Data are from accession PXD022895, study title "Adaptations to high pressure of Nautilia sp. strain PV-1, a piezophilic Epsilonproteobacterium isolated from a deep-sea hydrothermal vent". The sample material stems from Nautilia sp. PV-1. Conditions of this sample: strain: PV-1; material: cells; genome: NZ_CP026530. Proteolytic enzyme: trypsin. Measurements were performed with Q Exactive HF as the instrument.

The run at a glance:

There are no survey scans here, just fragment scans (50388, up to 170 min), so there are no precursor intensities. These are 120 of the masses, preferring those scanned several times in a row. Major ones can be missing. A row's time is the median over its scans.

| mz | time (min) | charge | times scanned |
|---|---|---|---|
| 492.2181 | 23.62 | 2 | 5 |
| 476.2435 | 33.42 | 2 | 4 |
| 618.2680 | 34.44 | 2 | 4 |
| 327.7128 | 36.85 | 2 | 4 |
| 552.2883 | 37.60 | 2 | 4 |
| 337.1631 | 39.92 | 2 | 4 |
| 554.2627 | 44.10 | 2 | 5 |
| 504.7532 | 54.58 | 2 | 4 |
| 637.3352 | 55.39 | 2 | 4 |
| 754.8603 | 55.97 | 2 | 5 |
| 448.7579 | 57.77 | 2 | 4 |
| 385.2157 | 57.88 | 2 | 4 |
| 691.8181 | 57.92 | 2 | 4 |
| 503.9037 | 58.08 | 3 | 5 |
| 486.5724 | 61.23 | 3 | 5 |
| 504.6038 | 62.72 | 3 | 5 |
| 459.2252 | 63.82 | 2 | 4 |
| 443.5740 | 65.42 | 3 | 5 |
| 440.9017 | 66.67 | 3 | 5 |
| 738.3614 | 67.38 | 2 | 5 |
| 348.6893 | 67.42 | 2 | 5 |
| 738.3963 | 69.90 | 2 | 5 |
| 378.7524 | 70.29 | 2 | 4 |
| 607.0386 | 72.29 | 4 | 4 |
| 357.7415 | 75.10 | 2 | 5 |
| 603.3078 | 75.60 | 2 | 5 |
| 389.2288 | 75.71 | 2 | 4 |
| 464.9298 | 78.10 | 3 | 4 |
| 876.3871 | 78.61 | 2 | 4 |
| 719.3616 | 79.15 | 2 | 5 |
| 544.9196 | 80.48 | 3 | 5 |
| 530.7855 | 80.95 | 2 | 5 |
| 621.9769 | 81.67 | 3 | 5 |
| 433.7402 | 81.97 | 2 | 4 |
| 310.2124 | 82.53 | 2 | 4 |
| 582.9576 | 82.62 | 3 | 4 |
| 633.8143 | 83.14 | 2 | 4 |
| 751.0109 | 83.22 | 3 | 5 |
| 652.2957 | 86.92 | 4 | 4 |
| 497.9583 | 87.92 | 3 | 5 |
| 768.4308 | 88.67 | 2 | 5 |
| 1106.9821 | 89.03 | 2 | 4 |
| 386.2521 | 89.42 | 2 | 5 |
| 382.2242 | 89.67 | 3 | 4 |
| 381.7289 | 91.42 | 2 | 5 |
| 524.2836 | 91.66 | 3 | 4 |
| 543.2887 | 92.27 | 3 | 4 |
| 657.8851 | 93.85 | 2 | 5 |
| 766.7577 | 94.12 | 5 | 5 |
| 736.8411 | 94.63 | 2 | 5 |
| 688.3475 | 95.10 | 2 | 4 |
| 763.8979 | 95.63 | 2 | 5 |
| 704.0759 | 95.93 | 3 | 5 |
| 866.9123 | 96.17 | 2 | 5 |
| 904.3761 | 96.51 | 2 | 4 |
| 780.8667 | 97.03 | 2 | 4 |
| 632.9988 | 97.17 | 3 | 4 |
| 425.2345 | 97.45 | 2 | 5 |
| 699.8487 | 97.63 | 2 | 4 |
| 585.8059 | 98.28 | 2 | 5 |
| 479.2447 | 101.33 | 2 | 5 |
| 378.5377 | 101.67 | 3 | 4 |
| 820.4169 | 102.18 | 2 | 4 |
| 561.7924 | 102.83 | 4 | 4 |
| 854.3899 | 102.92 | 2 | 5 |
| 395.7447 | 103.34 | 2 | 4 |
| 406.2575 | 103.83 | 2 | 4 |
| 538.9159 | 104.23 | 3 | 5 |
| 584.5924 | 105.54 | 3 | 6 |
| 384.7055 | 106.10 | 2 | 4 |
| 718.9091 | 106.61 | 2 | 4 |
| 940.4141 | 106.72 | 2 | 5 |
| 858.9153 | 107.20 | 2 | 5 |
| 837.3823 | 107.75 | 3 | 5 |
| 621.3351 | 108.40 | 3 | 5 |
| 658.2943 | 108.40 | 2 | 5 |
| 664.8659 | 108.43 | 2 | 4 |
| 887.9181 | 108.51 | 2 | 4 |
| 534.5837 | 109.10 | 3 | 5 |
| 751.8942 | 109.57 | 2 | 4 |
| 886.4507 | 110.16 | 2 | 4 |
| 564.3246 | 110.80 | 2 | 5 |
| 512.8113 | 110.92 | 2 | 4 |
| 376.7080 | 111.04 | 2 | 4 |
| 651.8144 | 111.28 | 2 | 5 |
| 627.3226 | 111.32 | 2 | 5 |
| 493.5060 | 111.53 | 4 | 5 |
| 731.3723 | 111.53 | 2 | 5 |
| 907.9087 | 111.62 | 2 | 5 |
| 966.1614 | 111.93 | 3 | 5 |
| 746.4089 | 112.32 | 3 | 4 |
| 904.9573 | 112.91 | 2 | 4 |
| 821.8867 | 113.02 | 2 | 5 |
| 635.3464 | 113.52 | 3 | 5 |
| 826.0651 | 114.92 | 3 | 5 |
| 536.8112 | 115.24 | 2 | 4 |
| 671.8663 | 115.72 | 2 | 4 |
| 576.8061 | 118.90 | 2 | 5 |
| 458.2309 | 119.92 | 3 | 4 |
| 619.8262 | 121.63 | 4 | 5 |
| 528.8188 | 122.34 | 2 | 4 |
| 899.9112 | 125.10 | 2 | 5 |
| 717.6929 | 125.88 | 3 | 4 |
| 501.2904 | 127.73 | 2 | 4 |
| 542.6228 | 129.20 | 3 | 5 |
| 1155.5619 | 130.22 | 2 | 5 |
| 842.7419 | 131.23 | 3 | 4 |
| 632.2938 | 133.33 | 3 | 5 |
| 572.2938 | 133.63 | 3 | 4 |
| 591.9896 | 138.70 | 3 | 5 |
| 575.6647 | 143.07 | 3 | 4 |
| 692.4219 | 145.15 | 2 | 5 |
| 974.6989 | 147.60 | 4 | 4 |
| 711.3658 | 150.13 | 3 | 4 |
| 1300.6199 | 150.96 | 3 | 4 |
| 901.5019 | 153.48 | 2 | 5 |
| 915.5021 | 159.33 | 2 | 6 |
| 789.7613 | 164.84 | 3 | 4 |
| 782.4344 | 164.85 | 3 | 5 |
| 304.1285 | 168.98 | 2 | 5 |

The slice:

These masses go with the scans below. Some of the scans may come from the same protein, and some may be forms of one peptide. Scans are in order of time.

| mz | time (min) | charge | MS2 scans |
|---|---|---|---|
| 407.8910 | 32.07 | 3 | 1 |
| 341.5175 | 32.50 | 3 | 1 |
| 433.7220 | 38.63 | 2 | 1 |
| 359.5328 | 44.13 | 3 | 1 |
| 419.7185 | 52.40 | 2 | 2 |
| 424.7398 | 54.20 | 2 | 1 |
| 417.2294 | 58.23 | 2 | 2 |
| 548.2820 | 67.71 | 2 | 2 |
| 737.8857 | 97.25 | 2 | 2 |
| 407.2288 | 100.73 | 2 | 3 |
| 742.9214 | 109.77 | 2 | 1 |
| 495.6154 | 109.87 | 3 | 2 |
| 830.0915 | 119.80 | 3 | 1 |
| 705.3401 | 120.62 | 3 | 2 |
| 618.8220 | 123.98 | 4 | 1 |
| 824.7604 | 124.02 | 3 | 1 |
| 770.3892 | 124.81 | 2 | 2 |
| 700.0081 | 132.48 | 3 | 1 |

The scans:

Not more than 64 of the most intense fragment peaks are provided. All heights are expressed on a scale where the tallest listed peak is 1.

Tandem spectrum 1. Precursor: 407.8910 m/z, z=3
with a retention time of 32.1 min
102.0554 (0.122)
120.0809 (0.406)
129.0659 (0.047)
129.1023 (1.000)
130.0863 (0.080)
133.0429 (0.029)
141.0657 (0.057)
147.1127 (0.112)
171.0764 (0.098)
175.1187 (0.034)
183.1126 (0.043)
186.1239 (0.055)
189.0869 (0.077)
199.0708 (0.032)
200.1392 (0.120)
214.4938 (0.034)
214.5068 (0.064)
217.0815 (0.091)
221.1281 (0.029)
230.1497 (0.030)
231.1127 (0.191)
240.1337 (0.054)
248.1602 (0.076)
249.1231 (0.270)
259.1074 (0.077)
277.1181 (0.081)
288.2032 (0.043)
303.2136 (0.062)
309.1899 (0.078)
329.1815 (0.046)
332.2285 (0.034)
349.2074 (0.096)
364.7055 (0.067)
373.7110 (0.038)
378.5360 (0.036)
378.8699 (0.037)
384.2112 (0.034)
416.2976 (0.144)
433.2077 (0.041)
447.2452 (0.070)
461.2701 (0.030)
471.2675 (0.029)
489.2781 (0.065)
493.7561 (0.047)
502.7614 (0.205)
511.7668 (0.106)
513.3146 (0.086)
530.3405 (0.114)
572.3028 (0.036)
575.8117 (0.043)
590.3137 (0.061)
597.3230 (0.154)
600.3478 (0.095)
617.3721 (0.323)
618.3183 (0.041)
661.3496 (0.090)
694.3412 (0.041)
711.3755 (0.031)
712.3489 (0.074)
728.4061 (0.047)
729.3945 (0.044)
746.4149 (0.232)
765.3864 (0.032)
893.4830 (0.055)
Identified fragments: imm E at 102.0554, imm F at 120.0809, y1 at 175.1187, b2-NH3 at 199.0708, y2 at 288.2032, b3 at 329.1815, y7++ at 447.2452, y4-NH3 at 513.3146, y4 at 530.3405, y7 at 893.4830
Leading candidate: TNLSEFKNIR
Est. probability: 55%
From: DNA gyrase subunit A (gyrA, B9L8W8, Nautilia profundicola), if the peptide is right

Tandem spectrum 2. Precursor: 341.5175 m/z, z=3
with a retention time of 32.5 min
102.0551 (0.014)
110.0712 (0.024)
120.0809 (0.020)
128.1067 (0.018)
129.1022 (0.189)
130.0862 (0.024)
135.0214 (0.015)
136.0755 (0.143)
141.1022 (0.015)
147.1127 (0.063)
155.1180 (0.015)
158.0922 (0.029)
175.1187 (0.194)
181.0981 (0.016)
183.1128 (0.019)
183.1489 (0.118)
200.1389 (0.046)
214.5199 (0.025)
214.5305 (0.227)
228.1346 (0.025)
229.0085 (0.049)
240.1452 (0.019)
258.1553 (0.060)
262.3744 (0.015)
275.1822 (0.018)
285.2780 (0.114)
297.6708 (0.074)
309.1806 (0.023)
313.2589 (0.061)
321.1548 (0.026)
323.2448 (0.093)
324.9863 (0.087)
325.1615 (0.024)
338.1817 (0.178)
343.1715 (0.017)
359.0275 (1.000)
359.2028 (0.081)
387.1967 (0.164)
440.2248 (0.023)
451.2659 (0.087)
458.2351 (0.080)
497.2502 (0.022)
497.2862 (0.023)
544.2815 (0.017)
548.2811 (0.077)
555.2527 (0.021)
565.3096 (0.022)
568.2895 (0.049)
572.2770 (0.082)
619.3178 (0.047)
Identified fragments: imm E at 102.0551, imm Y at 136.0755, y1-NH3 at 158.0922, y1 at 175.1187, b2-H2O at 240.1452, b2 at 258.1553, y2-NH3 at 321.1548, y2 at 338.1817, a3 at 359.2028, b3 at 387.1967, b4-H2O at 440.2248, y3 at 451.2659, b4 at 458.2351, a5 at 544.2815, y4-NH3 at 548.2811, b5-NH3 at 555.2527, y4 at 565.3096, b5 at 572.2770, y5-NH3 at 619.3178
Leading candidate: RTEANLYR
Est. probability: 99%
From: DNA gyrase subunit A (gyrA, B9L8W8, Nautilia profundicola)

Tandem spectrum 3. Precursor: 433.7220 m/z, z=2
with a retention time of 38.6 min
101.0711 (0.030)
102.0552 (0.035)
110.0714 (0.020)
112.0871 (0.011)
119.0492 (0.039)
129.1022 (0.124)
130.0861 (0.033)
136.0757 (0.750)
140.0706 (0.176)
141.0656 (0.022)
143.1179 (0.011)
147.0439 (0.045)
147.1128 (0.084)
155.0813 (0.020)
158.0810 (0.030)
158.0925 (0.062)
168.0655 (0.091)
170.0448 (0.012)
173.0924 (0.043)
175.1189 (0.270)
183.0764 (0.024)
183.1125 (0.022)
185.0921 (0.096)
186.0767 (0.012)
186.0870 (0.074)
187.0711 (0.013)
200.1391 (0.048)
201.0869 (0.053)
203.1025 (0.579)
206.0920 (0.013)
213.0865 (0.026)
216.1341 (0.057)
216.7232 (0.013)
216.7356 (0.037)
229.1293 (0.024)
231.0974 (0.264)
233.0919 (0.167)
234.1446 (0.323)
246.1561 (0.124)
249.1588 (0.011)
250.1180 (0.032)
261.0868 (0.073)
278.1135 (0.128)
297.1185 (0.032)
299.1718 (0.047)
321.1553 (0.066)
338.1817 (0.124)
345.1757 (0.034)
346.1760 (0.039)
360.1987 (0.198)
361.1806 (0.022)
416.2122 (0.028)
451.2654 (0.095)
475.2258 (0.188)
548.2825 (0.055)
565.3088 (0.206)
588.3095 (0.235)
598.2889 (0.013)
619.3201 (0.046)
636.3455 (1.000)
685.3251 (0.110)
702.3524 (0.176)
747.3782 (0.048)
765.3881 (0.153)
Against scan 2, this peptide measures about 156.10 Da lighter. Shared peaks include that scan's y1, y2, y3 and y4. Shifted by that mass: scan 2's b3 to 231.0974 (b2 here).
Identified fragments: imm E at 102.0552, imm R-NH3 at 112.0871, imm Y at 136.0757, y1-NH3 at 158.0925, internal EA-CO at 173.0924, y1 at 175.1189, internal EA-H2O at 183.0764, internal AN at 186.0870, internal EA at 201.0869, a2 at 203.1025, b2-H2O at 213.0865, b2 at 231.0974, internal ANL at 299.1718, y2-NH3 at 321.1553, y2 at 338.1817, y3 at 451.2654, y4-NH3 at 548.2825, y4 at 565.3088, y5-NH3 at 619.3201, y5 at 636.3455, y6-H2O at 747.3782, y6 at 765.3881
Leading candidate: TEANLYR
Est. probability: 99%
From: DNA gyrase subunit A (gyrA, B9L8W8, Nautilia profundicola)
Probably mixed in: YNIDNAR (2+, m/z 433.21): y2 at 246.1561, b2 at 278.1135, y3 at 360.1987, y4 at 475.2258, y5 at 588.3095, y6 at 702.3524

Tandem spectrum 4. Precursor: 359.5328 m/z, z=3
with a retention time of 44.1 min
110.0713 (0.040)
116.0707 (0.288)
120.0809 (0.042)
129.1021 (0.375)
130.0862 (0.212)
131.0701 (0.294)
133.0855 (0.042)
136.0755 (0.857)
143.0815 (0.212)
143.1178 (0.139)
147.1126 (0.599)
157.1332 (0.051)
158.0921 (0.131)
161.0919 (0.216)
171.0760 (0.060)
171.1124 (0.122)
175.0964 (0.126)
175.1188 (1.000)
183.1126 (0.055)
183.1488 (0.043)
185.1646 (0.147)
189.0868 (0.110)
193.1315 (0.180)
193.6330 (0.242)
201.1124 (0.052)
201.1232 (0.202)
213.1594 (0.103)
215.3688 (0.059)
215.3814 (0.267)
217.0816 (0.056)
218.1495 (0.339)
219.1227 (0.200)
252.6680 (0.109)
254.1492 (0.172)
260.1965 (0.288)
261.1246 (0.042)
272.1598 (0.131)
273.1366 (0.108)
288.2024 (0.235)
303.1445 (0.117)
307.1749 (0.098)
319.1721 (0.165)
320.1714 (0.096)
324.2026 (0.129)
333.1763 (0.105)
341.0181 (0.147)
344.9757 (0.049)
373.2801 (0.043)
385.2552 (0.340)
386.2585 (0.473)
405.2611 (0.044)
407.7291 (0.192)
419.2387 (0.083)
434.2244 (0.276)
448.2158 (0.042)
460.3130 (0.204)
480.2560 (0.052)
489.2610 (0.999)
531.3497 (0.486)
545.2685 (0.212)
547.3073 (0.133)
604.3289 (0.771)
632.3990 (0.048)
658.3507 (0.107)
Identified fragments: imm Y at 136.0755, y1-NH3 at 158.0921, y1 at 175.1188, y5++ at 273.1366, y3 at 319.1721, y7++ at 407.7291, b3 at 419.2387, y4 at 448.2158, y8-H2O++ at 480.2560, y8++ at 489.2610, y5 at 545.2685, y6 at 658.3507
Leading candidate: VYRIPEGSR
Est. probability: 99%
From: DNA gyrase subunit A (gyrA, B9L8W8, Nautilia profundicola)

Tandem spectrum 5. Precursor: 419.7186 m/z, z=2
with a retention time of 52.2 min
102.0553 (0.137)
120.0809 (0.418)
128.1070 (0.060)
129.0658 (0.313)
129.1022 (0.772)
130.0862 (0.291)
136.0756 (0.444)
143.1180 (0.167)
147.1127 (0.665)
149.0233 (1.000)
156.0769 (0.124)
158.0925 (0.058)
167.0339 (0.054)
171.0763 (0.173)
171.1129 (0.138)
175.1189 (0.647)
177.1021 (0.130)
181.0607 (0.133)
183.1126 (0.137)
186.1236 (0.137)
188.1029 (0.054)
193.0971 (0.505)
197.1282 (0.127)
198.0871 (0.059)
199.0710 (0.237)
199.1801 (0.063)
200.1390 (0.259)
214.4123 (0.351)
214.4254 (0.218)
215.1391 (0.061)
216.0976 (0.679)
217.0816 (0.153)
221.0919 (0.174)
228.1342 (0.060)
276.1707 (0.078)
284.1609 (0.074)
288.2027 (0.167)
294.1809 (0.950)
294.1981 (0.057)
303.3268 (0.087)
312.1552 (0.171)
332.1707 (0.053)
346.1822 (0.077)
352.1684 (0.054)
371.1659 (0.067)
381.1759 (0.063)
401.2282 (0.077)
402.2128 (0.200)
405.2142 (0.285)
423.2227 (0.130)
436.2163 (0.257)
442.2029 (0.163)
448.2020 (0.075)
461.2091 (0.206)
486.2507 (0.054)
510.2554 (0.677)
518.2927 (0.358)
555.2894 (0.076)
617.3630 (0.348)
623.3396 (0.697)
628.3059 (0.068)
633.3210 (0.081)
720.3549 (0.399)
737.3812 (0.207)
Identified fragments: imm E at 102.0553, imm F at 120.0809, y1-H2O at 129.1022, y1-NH3 at 130.0862, y1 at 147.1127, a2 at 188.1029, b2-H2O at 198.0871, b2-NH3 at 199.0710, b2 at 216.0976, y2-H2O at 276.1707, y2 at 294.1809, b3-NH3 at 312.1552, y3-H2O at 405.2142, y3 at 423.2227, y4 at 510.2554, y5 at 623.3396, y6-NH3 at 720.3549, y6 at 737.3812
Leading candidate: TNLSEFK
Est. probability: 99%
From: DNA gyrase subunit A (gyrA, B9L8W8, Nautilia profundicola)

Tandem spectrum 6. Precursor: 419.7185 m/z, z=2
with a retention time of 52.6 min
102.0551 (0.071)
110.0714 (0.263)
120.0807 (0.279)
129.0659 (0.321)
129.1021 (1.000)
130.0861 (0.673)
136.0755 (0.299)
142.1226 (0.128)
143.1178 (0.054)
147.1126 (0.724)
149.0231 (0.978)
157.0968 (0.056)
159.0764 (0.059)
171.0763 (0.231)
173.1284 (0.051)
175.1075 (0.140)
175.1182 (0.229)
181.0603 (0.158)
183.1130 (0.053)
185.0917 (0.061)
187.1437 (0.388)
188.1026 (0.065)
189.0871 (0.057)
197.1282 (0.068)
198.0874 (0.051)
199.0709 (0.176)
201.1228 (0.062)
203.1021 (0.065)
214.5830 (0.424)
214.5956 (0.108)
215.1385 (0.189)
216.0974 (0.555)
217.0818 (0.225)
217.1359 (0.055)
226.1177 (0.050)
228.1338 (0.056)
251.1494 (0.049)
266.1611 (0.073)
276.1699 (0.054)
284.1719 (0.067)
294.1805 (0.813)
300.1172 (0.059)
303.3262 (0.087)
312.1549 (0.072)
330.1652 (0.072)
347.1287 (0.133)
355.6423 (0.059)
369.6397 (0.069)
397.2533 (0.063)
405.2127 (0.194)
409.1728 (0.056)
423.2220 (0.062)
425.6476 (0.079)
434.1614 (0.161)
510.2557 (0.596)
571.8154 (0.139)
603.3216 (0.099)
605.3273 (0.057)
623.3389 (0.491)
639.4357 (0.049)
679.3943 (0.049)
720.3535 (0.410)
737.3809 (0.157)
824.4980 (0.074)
Same precursor as scan 5 and at about the same time. Shared peaks include that scan's b2, y1, y2, y3, y4, y5 and y6.
Identified fragments: imm E at 102.0551, imm F at 120.0807, y1-H2O at 129.1021, y1-NH3 at 130.0861, y1 at 147.1126, internal LS-CO at 173.1284, internal LS-H2O at 183.1130, a2 at 188.1026, internal SE-CO at 189.0871, b2-H2O at 198.0874, b2-NH3 at 199.0709, internal LS at 201.1228, b2 at 216.0974, internal SE at 217.0818, internal NL at 228.1338, y2-H2O at 276.1699, y2 at 294.1805, b3-NH3 at 312.1549, internal LSE at 330.1652, y3-H2O at 405.2127, y3 at 423.2220, y4 at 510.2557, y5-H2O at 605.3273, y5 at 623.3389, y6-NH3 at 720.3535, y6 at 737.3809
Leading candidate: TNLSEFK
Est. probability: 99%
From: DNA gyrase subunit A (gyrA, B9L8W8, Nautilia profundicola)

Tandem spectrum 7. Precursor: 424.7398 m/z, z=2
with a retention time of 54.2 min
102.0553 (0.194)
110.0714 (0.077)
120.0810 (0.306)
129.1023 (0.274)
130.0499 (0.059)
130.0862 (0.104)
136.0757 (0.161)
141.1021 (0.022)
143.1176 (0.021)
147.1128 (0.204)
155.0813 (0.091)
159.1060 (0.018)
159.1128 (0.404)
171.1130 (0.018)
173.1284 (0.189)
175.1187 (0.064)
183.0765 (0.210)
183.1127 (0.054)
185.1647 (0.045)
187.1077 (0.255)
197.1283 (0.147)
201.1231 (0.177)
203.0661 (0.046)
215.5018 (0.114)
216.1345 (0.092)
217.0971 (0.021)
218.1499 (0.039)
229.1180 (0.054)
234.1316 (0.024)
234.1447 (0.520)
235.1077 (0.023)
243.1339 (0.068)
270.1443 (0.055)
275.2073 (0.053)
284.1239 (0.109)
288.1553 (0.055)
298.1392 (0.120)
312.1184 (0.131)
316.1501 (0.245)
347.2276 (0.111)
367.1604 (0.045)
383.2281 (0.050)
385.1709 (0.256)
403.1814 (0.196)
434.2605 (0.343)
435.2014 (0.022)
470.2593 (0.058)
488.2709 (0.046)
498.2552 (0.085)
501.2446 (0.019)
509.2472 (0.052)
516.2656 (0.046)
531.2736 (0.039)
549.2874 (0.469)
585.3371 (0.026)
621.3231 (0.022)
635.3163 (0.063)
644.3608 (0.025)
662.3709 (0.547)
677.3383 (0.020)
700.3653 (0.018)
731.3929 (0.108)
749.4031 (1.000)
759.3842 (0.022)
Identified fragments: y1-H2O at 129.1023, y1-NH3 at 130.0862, y1 at 147.1128, a2 at 159.1128, internal SI-CO at 173.1284, internal SI-H2O at 183.1127, b2 at 187.1077, internal SI at 201.1231, internal DS at 203.0661, y2-H2O at 216.1345, internal ID at 229.1180, y2 at 234.1447, internal SIS-H2O at 270.1443, internal SIS at 288.1553, internal SID-H2O at 298.1392, internal SID at 316.1501, y3 at 347.2276, internal SIDS at 403.1814, y4 at 434.2605, y5-H2O at 531.2736, y5 at 549.2874, y6-H2O at 644.3608, y6 at 662.3709, y7-H2O at 731.3929, y7 at 749.4031
Leading candidate: VSIDSISK
Est. probability: 99%
From: DNA gyrase subunit A (gyrA, B9L8W8, Nautilia profundicola)

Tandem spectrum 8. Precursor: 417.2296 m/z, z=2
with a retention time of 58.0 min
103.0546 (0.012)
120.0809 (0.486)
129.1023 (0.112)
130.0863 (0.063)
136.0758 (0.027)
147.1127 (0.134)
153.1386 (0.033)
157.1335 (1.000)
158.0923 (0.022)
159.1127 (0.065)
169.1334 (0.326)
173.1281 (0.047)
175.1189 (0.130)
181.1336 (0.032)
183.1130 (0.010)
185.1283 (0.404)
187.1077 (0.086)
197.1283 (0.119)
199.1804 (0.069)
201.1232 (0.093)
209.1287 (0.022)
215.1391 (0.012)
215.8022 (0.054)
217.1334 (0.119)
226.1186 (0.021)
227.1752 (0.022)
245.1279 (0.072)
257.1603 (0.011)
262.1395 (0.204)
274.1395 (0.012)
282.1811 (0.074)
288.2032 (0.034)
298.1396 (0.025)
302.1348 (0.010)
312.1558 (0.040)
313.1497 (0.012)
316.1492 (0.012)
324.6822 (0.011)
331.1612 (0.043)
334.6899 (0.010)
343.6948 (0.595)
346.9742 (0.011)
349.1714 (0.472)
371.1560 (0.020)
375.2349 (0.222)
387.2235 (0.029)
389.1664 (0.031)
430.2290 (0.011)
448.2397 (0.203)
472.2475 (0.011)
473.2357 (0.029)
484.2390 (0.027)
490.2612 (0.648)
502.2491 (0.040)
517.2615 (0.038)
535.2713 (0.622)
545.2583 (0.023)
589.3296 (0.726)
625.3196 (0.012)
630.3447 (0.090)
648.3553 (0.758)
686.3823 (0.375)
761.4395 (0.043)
Identified fragments: imm F at 120.0809, y1-NH3 at 158.0923, y1 at 175.1189, a2 at 217.1334, b2 at 245.1279, y2-NH3 at 257.1603, internal VDT-H2O at 298.1396, internal PVD at 312.1558, internal VDT at 316.1492, y6-H2O++ at 334.6899, y6++ at 343.6948, y3 at 375.2349, y4-H2O at 472.2475, y4-NH3 at 473.2357, y4 at 490.2612, y5 at 589.3296, y6 at 686.3823
Leading candidate: FPVDTVR
Est. probability: 98%
From: DNA gyrase subunit A (gyrA, B9L8W8, Nautilia profundicola)
Probably mixed in: ALLSVSDK (2+, m/z 416.74): y1 at 147.1127, b2 at 185.1283, y2 at 262.1395, y3 at 349.1714, y4 at 448.2397, y5 at 535.2713, y6 at 648.3553, y7 at 761.4395

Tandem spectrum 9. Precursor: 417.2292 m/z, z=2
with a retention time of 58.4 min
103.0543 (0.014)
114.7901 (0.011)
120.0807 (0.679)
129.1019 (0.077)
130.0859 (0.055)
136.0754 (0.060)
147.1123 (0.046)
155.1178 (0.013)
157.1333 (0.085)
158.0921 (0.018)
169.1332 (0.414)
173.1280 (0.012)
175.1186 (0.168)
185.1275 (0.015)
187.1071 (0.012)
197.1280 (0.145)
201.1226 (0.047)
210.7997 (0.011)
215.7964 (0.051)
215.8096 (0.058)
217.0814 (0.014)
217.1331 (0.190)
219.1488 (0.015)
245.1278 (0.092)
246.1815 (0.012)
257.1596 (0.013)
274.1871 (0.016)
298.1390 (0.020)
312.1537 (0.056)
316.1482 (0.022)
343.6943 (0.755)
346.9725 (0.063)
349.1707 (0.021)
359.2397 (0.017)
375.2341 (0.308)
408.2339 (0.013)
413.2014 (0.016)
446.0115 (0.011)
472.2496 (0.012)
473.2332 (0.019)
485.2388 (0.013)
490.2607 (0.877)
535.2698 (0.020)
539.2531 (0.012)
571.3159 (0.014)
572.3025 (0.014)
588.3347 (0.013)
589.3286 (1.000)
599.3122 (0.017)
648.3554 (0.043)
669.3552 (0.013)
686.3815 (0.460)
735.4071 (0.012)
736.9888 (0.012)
The same precursor as scan 8 and at about the same time. Recurring here: that scan's b2, y1, y3, y4, y5, y6 and y6++.
Identified fragments: imm F at 120.0807, y1-NH3 at 158.0921, internal PV-CO at 169.1332, internal TV-CO at 173.1280, y1 at 175.1186, internal PV at 197.1280, internal TV at 201.1226, internal DT at 217.0814, a2 at 217.1331, b2 at 245.1278, y2-NH3 at 257.1596, y2 at 274.1871, internal VDT-H2O at 298.1390, internal PVD at 312.1537, internal VDT at 316.1482, y6++ at 343.6943, y3 at 375.2341, internal PVDT at 413.2014, y4-H2O at 472.2496, y4-NH3 at 473.2332, y4 at 490.2607, y5-H2O at 571.3159, y5-NH3 at 572.3025, y5 at 589.3286, y6-NH3 at 669.3552, y6 at 686.3815
Leading candidate: FPVDTVR
Est. probability: 99%
From: DNA gyrase subunit A (gyrA, B9L8W8, Nautilia profundicola)

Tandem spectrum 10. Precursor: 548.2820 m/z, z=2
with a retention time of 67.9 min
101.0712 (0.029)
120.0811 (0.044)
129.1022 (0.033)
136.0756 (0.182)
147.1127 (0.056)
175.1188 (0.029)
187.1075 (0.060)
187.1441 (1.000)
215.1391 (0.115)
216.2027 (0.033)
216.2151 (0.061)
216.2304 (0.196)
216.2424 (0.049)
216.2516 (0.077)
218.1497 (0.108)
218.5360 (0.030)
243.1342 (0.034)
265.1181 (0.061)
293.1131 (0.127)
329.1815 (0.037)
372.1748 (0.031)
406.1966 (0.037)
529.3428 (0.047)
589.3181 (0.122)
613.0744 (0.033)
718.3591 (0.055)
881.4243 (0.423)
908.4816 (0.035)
Identified fragments: y1-H2O at 129.1022, imm Y at 136.0756, y1 at 147.1127, a2 at 187.1441, b2 at 215.1391, y2 at 218.1497, internal EL at 243.1342, internal YE-CO at 265.1181, internal YE at 293.1131, y3-H2O at 329.1815, internal ELE at 372.1748, internal IYE at 406.1966, y5 at 589.3181, y6 at 718.3591, y7 at 881.4243
Leading candidate: TIYELEEAK
Est. probability: 99%
From: DNA gyrase subunit A (gyrA, B9L8W8, Nautilia profundicola)

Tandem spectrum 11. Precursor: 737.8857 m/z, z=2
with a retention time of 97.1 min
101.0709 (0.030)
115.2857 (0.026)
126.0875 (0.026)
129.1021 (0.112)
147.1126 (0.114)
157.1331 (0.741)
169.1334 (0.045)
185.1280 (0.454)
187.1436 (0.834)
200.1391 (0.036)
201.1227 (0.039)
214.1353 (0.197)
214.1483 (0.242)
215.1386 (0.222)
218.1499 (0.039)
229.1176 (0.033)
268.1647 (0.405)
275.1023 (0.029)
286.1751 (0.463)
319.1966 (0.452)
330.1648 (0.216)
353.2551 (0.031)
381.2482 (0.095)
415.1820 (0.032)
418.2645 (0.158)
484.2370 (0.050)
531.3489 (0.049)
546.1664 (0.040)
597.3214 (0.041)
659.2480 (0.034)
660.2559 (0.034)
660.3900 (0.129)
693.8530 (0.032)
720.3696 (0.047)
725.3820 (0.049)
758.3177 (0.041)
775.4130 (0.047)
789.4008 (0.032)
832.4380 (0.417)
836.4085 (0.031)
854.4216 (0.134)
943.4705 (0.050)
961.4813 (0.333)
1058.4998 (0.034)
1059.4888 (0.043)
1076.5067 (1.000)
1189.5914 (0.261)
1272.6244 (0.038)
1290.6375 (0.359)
Identified fragments: y1-H2O at 129.1021, y1 at 147.1126, a2 at 157.1331, b2 at 185.1280, internal IT-CO at 187.1436, y2-H2O at 200.1391, y2-NH3 at 201.1227, internal IT at 215.1386, y2 at 218.1499, internal ID at 229.1176, b3-H2O at 268.1647, b3 at 286.1751, y3 at 319.1966, internal TID at 330.1648, b4-H2O at 381.2482, internal IDEG at 415.1820, y4 at 418.2645, y5 at 531.3489, y6 at 660.3900, y13-NH3++ at 693.8530, y7 at 775.4130, y8 at 832.4380, y9-H2O at 943.4705, y9 at 961.4813, y10-H2O at 1058.4998, y10-NH3 at 1059.4888, y10 at 1076.5067, y11 at 1189.5914, y12-H2O at 1272.6244, y12 at 1290.6375
Leading candidate: AITIDEGDELVTAK
Est. probability: 99%
From: DNA gyrase subunit A (gyrA, B9L8W8, Nautilia profundicola)

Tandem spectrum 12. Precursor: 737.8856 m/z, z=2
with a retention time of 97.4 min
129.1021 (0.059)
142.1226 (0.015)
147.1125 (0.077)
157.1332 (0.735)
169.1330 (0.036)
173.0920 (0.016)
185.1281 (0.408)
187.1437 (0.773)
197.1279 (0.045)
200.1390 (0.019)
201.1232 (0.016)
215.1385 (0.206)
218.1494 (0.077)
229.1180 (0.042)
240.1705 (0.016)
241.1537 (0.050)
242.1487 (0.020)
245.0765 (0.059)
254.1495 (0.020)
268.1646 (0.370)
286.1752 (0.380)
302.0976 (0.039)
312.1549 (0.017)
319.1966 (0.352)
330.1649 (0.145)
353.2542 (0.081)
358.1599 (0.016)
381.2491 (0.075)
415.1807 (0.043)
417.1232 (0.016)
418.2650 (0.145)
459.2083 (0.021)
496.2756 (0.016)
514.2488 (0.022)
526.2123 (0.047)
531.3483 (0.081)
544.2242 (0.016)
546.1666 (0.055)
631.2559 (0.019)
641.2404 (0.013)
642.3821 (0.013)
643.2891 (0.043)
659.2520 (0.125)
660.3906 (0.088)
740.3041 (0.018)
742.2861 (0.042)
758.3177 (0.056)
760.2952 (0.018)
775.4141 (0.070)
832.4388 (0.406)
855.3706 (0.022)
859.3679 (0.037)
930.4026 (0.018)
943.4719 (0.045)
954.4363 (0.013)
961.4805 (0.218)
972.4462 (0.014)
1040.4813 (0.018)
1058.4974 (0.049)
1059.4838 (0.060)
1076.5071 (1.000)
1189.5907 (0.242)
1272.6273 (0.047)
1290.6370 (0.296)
Same precursor as scan 11 and at about the same time. Shared peaks include that scan's y5, y6, y7, y8, y9, y10, y11 and y12.
Identified fragments: y1-H2O at 129.1021, y1 at 147.1125, a2 at 157.1332, internal TA at 173.0920, b2 at 185.1281, internal IT-CO at 187.1437, internal IT-H2O at 197.1279, y2-H2O at 200.1390, y2-NH3 at 201.1232, internal IT at 215.1385, y2 at 218.1494, internal ID at 229.1180, internal DE at 245.0765, b3-H2O at 268.1646, b3 at 286.1752, internal DEG at 302.0976, internal TID-H2O at 312.1549, y3 at 319.1966, internal TID at 330.1649, internal IDE at 358.1599, b4-H2O at 381.2491, internal IDEG at 415.1807, internal DEGD at 417.1232, y4 at 418.2650, internal TIDE at 459.2083, b5-H2O at 496.2756, y5 at 531.3483, y6-H2O at 642.3821, y6 at 660.3906, y7 at 775.4141, y8 at 832.4388, y9-H2O at 943.4719, y9 at 961.4805, y10-H2O at 1058.4974, y10-NH3 at 1059.4838, y10 at 1076.5071, y11 at 1189.5907, y12-H2O at 1272.6273, y12 at 1290.6370
Leading candidate: AITIDEGDELVTAK
Est. probability: 99%
From: DNA gyrase subunit A (gyrA, B9L8W8, Nautilia profundicola)

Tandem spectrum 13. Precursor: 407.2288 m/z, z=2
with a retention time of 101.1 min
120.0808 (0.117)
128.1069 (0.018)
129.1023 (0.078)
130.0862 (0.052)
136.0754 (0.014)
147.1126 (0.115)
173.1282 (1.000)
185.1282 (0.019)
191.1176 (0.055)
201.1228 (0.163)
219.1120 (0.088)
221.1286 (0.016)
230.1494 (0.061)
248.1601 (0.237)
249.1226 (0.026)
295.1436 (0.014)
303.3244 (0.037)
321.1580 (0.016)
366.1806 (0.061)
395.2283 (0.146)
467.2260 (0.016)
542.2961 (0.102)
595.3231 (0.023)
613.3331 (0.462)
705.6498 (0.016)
Identified fragments: imm F at 120.0808, y1-H2O at 129.1023, y1-NH3 at 130.0862, y1 at 147.1126, a2 at 173.1282, internal LA at 185.1282, internal AF-CO at 191.1176, b2 at 201.1228, internal AF at 219.1120, internal FT-CO at 221.1286, y2-H2O at 230.1494, y2 at 248.1601, internal FT at 249.1226, internal FF at 295.1436, internal AFF at 366.1806, y3 at 395.2283, internal AFFT at 467.2260, y4 at 542.2961, y5-H2O at 595.3231, y5 at 613.3331
Leading candidate: SLAFFTK
Est. probability: 99%
From: DNA gyrase subunit A (gyrA, B9L8W8, Nautilia profundicola)

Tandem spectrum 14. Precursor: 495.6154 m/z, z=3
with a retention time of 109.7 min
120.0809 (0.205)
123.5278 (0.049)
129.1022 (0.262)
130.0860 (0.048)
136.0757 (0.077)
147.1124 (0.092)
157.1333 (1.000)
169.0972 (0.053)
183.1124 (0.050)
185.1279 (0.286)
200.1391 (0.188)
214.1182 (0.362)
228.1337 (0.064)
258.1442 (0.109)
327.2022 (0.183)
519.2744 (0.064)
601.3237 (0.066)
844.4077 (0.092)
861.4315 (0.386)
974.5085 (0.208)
Identified fragments: y1-H2O at 129.1022, y1-NH3 at 130.0860, y1 at 147.1124, a2 at 157.1333, b2 at 185.1279, internal NL-CO at 200.1391, internal VN at 214.1182, internal NL at 228.1337, y2-H2O at 258.1442, internal IVN at 327.2022, y4 at 519.2744, y10++ at 601.3237, y7-NH3 at 844.4077, y7 at 861.4315, y8 at 974.5085
Leading candidate: AIVNLINLDKDEK
Est. probability: 99%
From: DNA gyrase subunit A (gyrA, B9L8W8, Nautilia profundicola)

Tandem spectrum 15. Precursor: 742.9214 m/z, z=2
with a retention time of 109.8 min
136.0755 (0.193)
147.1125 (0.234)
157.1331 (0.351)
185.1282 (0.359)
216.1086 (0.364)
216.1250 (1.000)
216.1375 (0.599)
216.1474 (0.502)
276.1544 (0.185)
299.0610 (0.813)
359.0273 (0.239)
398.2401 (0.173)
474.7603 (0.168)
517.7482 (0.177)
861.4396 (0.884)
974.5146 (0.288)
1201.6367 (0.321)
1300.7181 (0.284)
The same neutral mass as scan 14, in a different charge state and at about the same time. Shared peaks include scan 14's b2, y1, y7 and y8.
Identified fragments: y1 at 147.1125, a2 at 157.1331, b2 at 185.1282, y2 at 276.1544, b4 at 398.2401, y7 at 861.4396, y8 at 974.5146, y10 at 1201.6367, y11 at 1300.7181
Leading candidate: AIVNLINLDKDEK
Est. probability: 99%
From: DNA gyrase subunit A (gyrA, B9L8W8, Nautilia profundicola)

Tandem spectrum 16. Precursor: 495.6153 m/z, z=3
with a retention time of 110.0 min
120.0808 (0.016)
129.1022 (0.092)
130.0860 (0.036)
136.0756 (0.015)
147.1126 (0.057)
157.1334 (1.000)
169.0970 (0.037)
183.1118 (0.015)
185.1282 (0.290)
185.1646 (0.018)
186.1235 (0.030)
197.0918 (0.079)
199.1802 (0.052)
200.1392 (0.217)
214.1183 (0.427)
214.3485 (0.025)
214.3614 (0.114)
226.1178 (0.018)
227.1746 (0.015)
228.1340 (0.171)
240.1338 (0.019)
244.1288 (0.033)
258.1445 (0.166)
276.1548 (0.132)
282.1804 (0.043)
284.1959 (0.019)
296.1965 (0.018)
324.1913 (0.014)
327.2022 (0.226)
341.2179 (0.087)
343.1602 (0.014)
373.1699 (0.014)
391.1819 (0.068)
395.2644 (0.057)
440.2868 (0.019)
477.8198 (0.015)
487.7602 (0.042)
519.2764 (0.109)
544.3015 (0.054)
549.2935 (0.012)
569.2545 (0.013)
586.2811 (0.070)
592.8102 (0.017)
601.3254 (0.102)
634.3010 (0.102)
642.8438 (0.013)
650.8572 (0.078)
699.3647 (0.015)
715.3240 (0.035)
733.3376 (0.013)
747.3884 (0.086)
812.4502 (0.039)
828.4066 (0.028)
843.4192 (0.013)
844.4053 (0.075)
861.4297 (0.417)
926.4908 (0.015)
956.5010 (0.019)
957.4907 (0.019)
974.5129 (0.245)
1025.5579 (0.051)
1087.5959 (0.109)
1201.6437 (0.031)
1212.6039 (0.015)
Same precursor as scan 14 and at about the same time. Recurring here: scan 14's b2, y1, y4, y7, y8 and y10++.
Identified fragments: y1-H2O at 129.1022, y1-NH3 at 130.0860, y1 at 147.1126, a2 at 157.1334, b2 at 185.1282, internal VN-CO at 186.1235, internal LI-CO at 199.1802, internal NL-CO at 200.1392, internal VN at 214.1183, internal LI at 227.1746, internal NL at 228.1340, internal DK at 244.1288, y2-H2O at 258.1445, y2 at 276.1548, b3 at 284.1959, internal IVN at 327.2022, internal NLI at 341.2179, internal NLD at 343.1602, y3-H2O at 373.1699, y3 at 391.1819, internal IVNL at 440.2868, y8++ at 487.7602, y4 at 519.2764, y9++ at 544.3015, y10-NH3++ at 592.8102, y10++ at 601.3254, y5 at 634.3010, y11++ at 650.8572, y6 at 747.3884, y7-H2O at 843.4192, y7-NH3 at 844.4053, y7 at 861.4297, y8-H2O at 956.5010, y8-NH3 at 957.4907, y8 at 974.5129, y9 at 1087.5959, y10 at 1201.6437
Leading candidate: AIVNLINLDKDEK
Est. probability: 99%
From: DNA gyrase subunit A (gyrA, B9L8W8, Nautilia profundicola)

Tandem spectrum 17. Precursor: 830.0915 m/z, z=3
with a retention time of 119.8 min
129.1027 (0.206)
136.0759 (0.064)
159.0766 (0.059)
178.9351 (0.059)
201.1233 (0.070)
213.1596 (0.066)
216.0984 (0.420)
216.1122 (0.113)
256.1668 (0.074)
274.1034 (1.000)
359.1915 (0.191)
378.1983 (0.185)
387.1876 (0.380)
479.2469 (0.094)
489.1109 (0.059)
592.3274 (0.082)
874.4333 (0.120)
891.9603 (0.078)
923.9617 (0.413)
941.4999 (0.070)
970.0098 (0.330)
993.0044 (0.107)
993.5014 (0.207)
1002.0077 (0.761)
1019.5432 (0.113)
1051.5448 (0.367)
Identified fragments: y1-H2O at 129.1027, b2 at 159.0766, internal LV at 213.1596, internal VGV at 256.1668, b3 at 274.1034, a4 at 359.1915, y4 at 378.1983, b4 at 387.1876, y5 at 479.2469, y6 at 592.3274, y16++ at 874.4333, y17-CH4SO++ at 891.9603, y17++ at 923.9617, y19-CH4SO++ at 970.0098, y19-H2O++ at 993.0044, y19-NH3++ at 993.5014, y19++ at 1002.0077, y20-CH4SO++ at 1019.5432, y20++ at 1051.5448
Leading candidate: TGDLVGVVATEKDHDLM(ox)VLTSSGK
Est. probability: 90%
From: DNA gyrase subunit A (gyrA, B9L8W8, Nautilia profundicola)

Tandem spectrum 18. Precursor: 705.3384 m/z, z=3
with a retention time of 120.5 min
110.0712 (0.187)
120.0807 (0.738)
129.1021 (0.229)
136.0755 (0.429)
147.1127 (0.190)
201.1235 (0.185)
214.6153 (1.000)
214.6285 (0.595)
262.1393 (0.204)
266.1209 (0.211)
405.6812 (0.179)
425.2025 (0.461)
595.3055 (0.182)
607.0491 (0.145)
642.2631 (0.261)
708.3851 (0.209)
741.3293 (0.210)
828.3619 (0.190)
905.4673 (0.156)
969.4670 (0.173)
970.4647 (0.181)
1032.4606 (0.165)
Identified fragments: imm H at 110.0712, imm F at 120.0807, y1-H2O at 129.1021, imm Y at 136.0755, y1 at 147.1127, y2 at 262.1393, b7-H2O++ at 405.6812, y3 at 425.2025, y5 at 595.3055, b5 at 642.2631, y6 at 708.3851, b6 at 741.3293, b7 at 828.3619, y8-CH4SO at 905.4673, y8 at 969.4670, y8 13C at 970.4647, b9 at 1032.4606
Leading candidate: HTQM(ox)QVSFGINM(ox)LGIYDK
Est. probability: 99%
From: DNA gyrase subunit A (gyrA, B9L8W8, Nautilia profundicola)

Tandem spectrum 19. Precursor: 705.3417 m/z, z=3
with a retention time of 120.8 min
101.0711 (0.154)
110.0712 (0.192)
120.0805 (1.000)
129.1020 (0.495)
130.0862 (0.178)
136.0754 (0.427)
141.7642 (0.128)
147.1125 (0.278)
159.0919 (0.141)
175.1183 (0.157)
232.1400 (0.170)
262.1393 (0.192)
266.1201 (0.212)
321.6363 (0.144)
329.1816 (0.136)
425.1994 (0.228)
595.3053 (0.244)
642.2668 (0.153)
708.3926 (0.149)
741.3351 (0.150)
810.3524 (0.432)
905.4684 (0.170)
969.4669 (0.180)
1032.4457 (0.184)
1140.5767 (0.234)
The same precursor as scan 18 and at about the same time. The peaks in common include scan 18's b6, b9, y1, y2, y3, y5, y6 and y8.
Identified fragments: imm Q at 101.0711, imm H at 110.0712, imm F at 120.0805, y1-H2O at 129.1020, y1-NH3 at 130.0862, imm Y at 136.0754, y1 at 147.1125, y2 at 262.1393, b5++ at 321.6363, y3 at 425.1994, y5 at 595.3053, b5 at 642.2668, y6 at 708.3926, b6 at 741.3351, b7-H2O at 810.3524, y8-CH4SO at 905.4684, y8 at 969.4669, b9 at 1032.4457
Leading candidate: HTQM(ox)QVSFGINM(ox)LGIYDK
Est. probability: 99%
From: DNA gyrase subunit A (gyrA, B9L8W8, Nautilia profundicola)

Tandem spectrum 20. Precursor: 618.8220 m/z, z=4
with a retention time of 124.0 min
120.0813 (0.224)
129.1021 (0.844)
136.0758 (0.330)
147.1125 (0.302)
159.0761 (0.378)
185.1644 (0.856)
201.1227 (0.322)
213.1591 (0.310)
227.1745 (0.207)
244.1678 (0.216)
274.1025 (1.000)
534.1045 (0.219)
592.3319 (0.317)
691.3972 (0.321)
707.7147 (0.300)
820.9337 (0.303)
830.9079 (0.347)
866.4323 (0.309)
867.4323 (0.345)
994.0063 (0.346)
Against scan 17, the neutral mass is about 15.99 Da lighter. The peaks in common include scan 17's b2, b3 and y6. Moved by the same mass, divided by the ion's charge: scan 17's y16++ to 866.4323, y19++ to 994.0063.
Identified fragments: y1-H2O at 129.1021, y1 at 147.1125, b2 at 159.0761, internal LV-CO at 185.1644, internal LV at 213.1591, b3 at 274.1025, y6 at 592.3319, y7 at 691.3972, y15++ at 830.9079, y16++ at 866.4323, y19++ at 994.0063
Leading candidate: TGDLVGVVATEKDHDLMVLTSSGK
Est. probability: 90%
From: DNA gyrase subunit A (gyrA, B9L8W8, Nautilia profundicola)

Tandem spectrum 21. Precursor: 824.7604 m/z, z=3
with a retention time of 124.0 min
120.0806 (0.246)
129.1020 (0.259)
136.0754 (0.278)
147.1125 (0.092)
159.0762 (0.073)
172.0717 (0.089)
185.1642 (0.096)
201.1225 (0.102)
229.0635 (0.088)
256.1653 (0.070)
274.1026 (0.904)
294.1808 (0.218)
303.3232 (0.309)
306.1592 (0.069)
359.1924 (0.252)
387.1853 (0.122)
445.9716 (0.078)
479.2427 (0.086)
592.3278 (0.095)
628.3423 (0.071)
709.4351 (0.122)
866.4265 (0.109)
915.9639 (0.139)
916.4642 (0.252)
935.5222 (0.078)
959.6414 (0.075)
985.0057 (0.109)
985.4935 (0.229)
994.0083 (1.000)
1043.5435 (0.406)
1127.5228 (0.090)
Same neutral mass as scan 20, in a different charge state and at about the same time. Recurring here: that scan's b2, b3, y1, y6, y16++ and y19++.
Identified fragments: y1-H2O at 129.1020, y1 at 147.1125, b2 at 159.0762, internal VGV at 256.1653, b3 at 274.1026, a4 at 359.1924, b4 at 387.1853, y5 at 479.2427, y6 at 592.3278, y16++ at 866.4265, y17++ at 915.9639, y17++ 13C at 916.4642, y9 at 935.5222, y19-H2O++ at 985.0057, y19-NH3++ at 985.4935, y19++ at 994.0083, y20++ at 1043.5435
Leading candidate: TGDLVGVVATEKDHDLMVLTSSGK
Est. probability: 90%
From: DNA gyrase subunit A (gyrA, B9L8W8, Nautilia profundicola)

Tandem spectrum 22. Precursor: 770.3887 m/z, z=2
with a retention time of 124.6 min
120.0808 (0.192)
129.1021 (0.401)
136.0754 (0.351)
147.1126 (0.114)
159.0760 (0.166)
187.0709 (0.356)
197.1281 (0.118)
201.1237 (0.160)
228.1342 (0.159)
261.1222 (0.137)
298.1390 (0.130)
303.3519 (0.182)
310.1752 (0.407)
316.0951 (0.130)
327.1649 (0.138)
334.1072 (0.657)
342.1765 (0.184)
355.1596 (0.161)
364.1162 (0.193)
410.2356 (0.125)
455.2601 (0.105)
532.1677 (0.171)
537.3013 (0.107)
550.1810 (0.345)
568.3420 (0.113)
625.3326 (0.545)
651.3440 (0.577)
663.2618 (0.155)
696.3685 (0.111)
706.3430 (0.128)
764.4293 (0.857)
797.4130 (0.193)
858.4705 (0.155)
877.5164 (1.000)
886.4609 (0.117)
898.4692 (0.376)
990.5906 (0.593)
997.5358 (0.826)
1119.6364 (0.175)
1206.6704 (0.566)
Identified fragments: y1-H2O at 129.1021, imm Y at 136.0754, y1 at 147.1126, a2 at 159.0760, b2 at 187.0709, y2 at 310.1752, b3-H2O at 316.0951, b3 at 334.1072, internal LNN at 342.1765, internal M(ox)SE at 364.1162, internal ILNN at 455.2601, b5-H2O at 532.1677, y4 at 537.3013, b5 at 550.1810, y5 at 651.3440, b6 at 663.2618, y6 at 764.4293, y7 at 877.5164, y8 at 990.5906, y9 at 1119.6364, y10 at 1206.6704
Leading candidate: DAM(ox)SEIILNNLYK
Est. probability: 99%
From: DNA gyrase subunit A (gyrA, B9L8W8, Nautilia profundicola)
Probably mixed in: AGVDSIVTTAPYFAK (2+, m/z 770.41): b3 at 228.1342, y5 at 625.3326, y6 at 696.3685, y7 at 797.4130, y8 at 898.4692, y9 at 997.5358

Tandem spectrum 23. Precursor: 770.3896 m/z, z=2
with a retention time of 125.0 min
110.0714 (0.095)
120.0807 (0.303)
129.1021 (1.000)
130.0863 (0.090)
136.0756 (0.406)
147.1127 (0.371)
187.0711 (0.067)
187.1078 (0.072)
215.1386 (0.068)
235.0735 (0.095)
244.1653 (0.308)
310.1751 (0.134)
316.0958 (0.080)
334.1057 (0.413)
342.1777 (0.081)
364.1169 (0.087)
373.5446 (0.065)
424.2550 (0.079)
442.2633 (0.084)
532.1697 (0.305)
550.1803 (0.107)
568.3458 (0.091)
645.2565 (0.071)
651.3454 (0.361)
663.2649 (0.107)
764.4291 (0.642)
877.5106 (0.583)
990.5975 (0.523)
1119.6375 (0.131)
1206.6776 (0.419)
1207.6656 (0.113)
Same precursor as scan 22 and at about the same time. The peaks in common include that scan's y1, y2, y5, y6, y7, y8, y9 and y10.
Identified fragments: y1-H2O at 129.1021, y1-NH3 at 130.0863, imm Y at 136.0756, y1 at 147.1127, b2 at 187.0711, internal M(ox)S at 235.0735, y2 at 310.1751, b3-H2O at 316.0958, b3 at 334.1057, internal LNN at 342.1777, internal M(ox)SE at 364.1169, b5-H2O at 532.1697, b5 at 550.1803, b6-H2O at 645.2565, y5 at 651.3454, b6 at 663.2649, y6 at 764.4291, y7 at 877.5106, y8 at 990.5975, y9 at 1119.6375, y10 at 1206.6776
Leading candidate: DAM(ox)SEIILNNLYK
Est. probability: 99%
From: DNA gyrase subunit A (gyrA, B9L8W8, Nautilia profundicola)

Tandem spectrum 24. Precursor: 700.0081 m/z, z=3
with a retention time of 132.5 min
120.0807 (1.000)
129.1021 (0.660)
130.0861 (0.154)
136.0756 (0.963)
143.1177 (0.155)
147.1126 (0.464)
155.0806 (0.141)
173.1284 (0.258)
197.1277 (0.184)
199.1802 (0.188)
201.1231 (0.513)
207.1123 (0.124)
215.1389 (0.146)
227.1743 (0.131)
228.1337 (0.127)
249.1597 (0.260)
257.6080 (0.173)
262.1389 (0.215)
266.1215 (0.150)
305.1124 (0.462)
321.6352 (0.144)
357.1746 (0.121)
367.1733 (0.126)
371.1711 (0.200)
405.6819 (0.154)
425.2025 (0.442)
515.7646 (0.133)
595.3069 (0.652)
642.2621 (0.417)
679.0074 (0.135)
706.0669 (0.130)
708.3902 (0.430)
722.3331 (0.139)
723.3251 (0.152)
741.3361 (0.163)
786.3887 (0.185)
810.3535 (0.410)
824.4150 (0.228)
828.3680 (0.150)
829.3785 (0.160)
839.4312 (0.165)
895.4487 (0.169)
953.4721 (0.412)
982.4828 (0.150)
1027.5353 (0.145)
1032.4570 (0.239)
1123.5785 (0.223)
Against scan 18, the neutral mass is about 15.99 Da lighter. Shared peaks include scan 18's b6, b7, b9, y1, y2, y3, y5 and y6. Shifted by that mass: scan 18's y8 to 953.4721.
Identified fragments: imm F at 120.0807, y1-H2O at 129.1021, y1-NH3 at 130.0861, imm Y at 136.0756, y1 at 147.1126, internal QV at 228.1337, b4++ at 257.6080, y2 at 262.1389, b5++ at 321.6352, b3 at 367.1733, b6++ at 371.1711, b7-H2O++ at 405.6819, y3 at 425.2025, y5 at 595.3069, b5 at 642.2621, y6 at 708.3902, b6-H2O at 723.3251, b6 at 741.3361, b7-H2O at 810.3535, b7 at 828.3680, b7 13C at 829.3785, y7 at 839.4312, y8 at 953.4721, b9 at 1032.4570, y10 at 1123.5785
Leading candidate: HTQM(ox)QVSFGINMLGIYDK
Est. probability: 99%
From: DNA gyrase subunit A (gyrA, B9L8W8, Nautilia profundicola)

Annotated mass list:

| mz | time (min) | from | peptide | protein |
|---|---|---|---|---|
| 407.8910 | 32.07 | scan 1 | TNLSEFKNIR (uncertain) | gyrA, if the peptide is right |
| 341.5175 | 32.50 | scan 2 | RTEANLYR | gyrA |
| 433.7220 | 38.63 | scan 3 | TEANLYR | gyrA |
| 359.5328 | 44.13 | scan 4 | VYRIPEGSR | gyrA |
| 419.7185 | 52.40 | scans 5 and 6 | TNLSEFK | gyrA |
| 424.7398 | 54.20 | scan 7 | VSIDSISK | gyrA |
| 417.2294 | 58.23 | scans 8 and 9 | FPVDTVR | gyrA |
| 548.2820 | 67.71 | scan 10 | TIYELEEAK | gyrA |
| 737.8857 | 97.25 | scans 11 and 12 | AITIDEGDELVTAK | gyrA |
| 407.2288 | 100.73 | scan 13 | SLAFFTK | gyrA |
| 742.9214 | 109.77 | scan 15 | AIVNLINLDKDEK | gyrA |
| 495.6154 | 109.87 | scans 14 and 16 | AIVNLINLDKDEK | gyrA |
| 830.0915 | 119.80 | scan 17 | TGDLVGVVATEKDHDLM(ox)VLTSSGK | gyrA |
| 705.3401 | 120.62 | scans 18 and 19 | HTQM(ox)QVSFGINM(ox)LGIYDK | gyrA |
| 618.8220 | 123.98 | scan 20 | TGDLVGVVATEKDHDLMVLTSSGK | gyrA |
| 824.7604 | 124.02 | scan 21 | TGDLVGVVATEKDHDLMVLTSSGK | gyrA |
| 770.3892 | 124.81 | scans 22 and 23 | DAM(ox)SEIILNNLYK | gyrA |
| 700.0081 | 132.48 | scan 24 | HTQM(ox)QVSFGINMLGIYDK | gyrA |

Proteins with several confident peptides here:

- Scans 2, 3, 4, 5, 6, 7, 8, 9, 10, 11, 12, 13, 14, 15, 16, 17, 18, 19, 20, 21, 22, 23 and 24: 13 peptides of DNA gyrase subunit A (gyrA, B9L8W8, Nautilia profundicola). These scans cover residues 303-333, 359-367, 563-571, 577-589, 604-610, 617-623, 632-645, 666-672, 717-724, 742-765 and 769-776 of its 816 residues. Scan 1 may belong here too.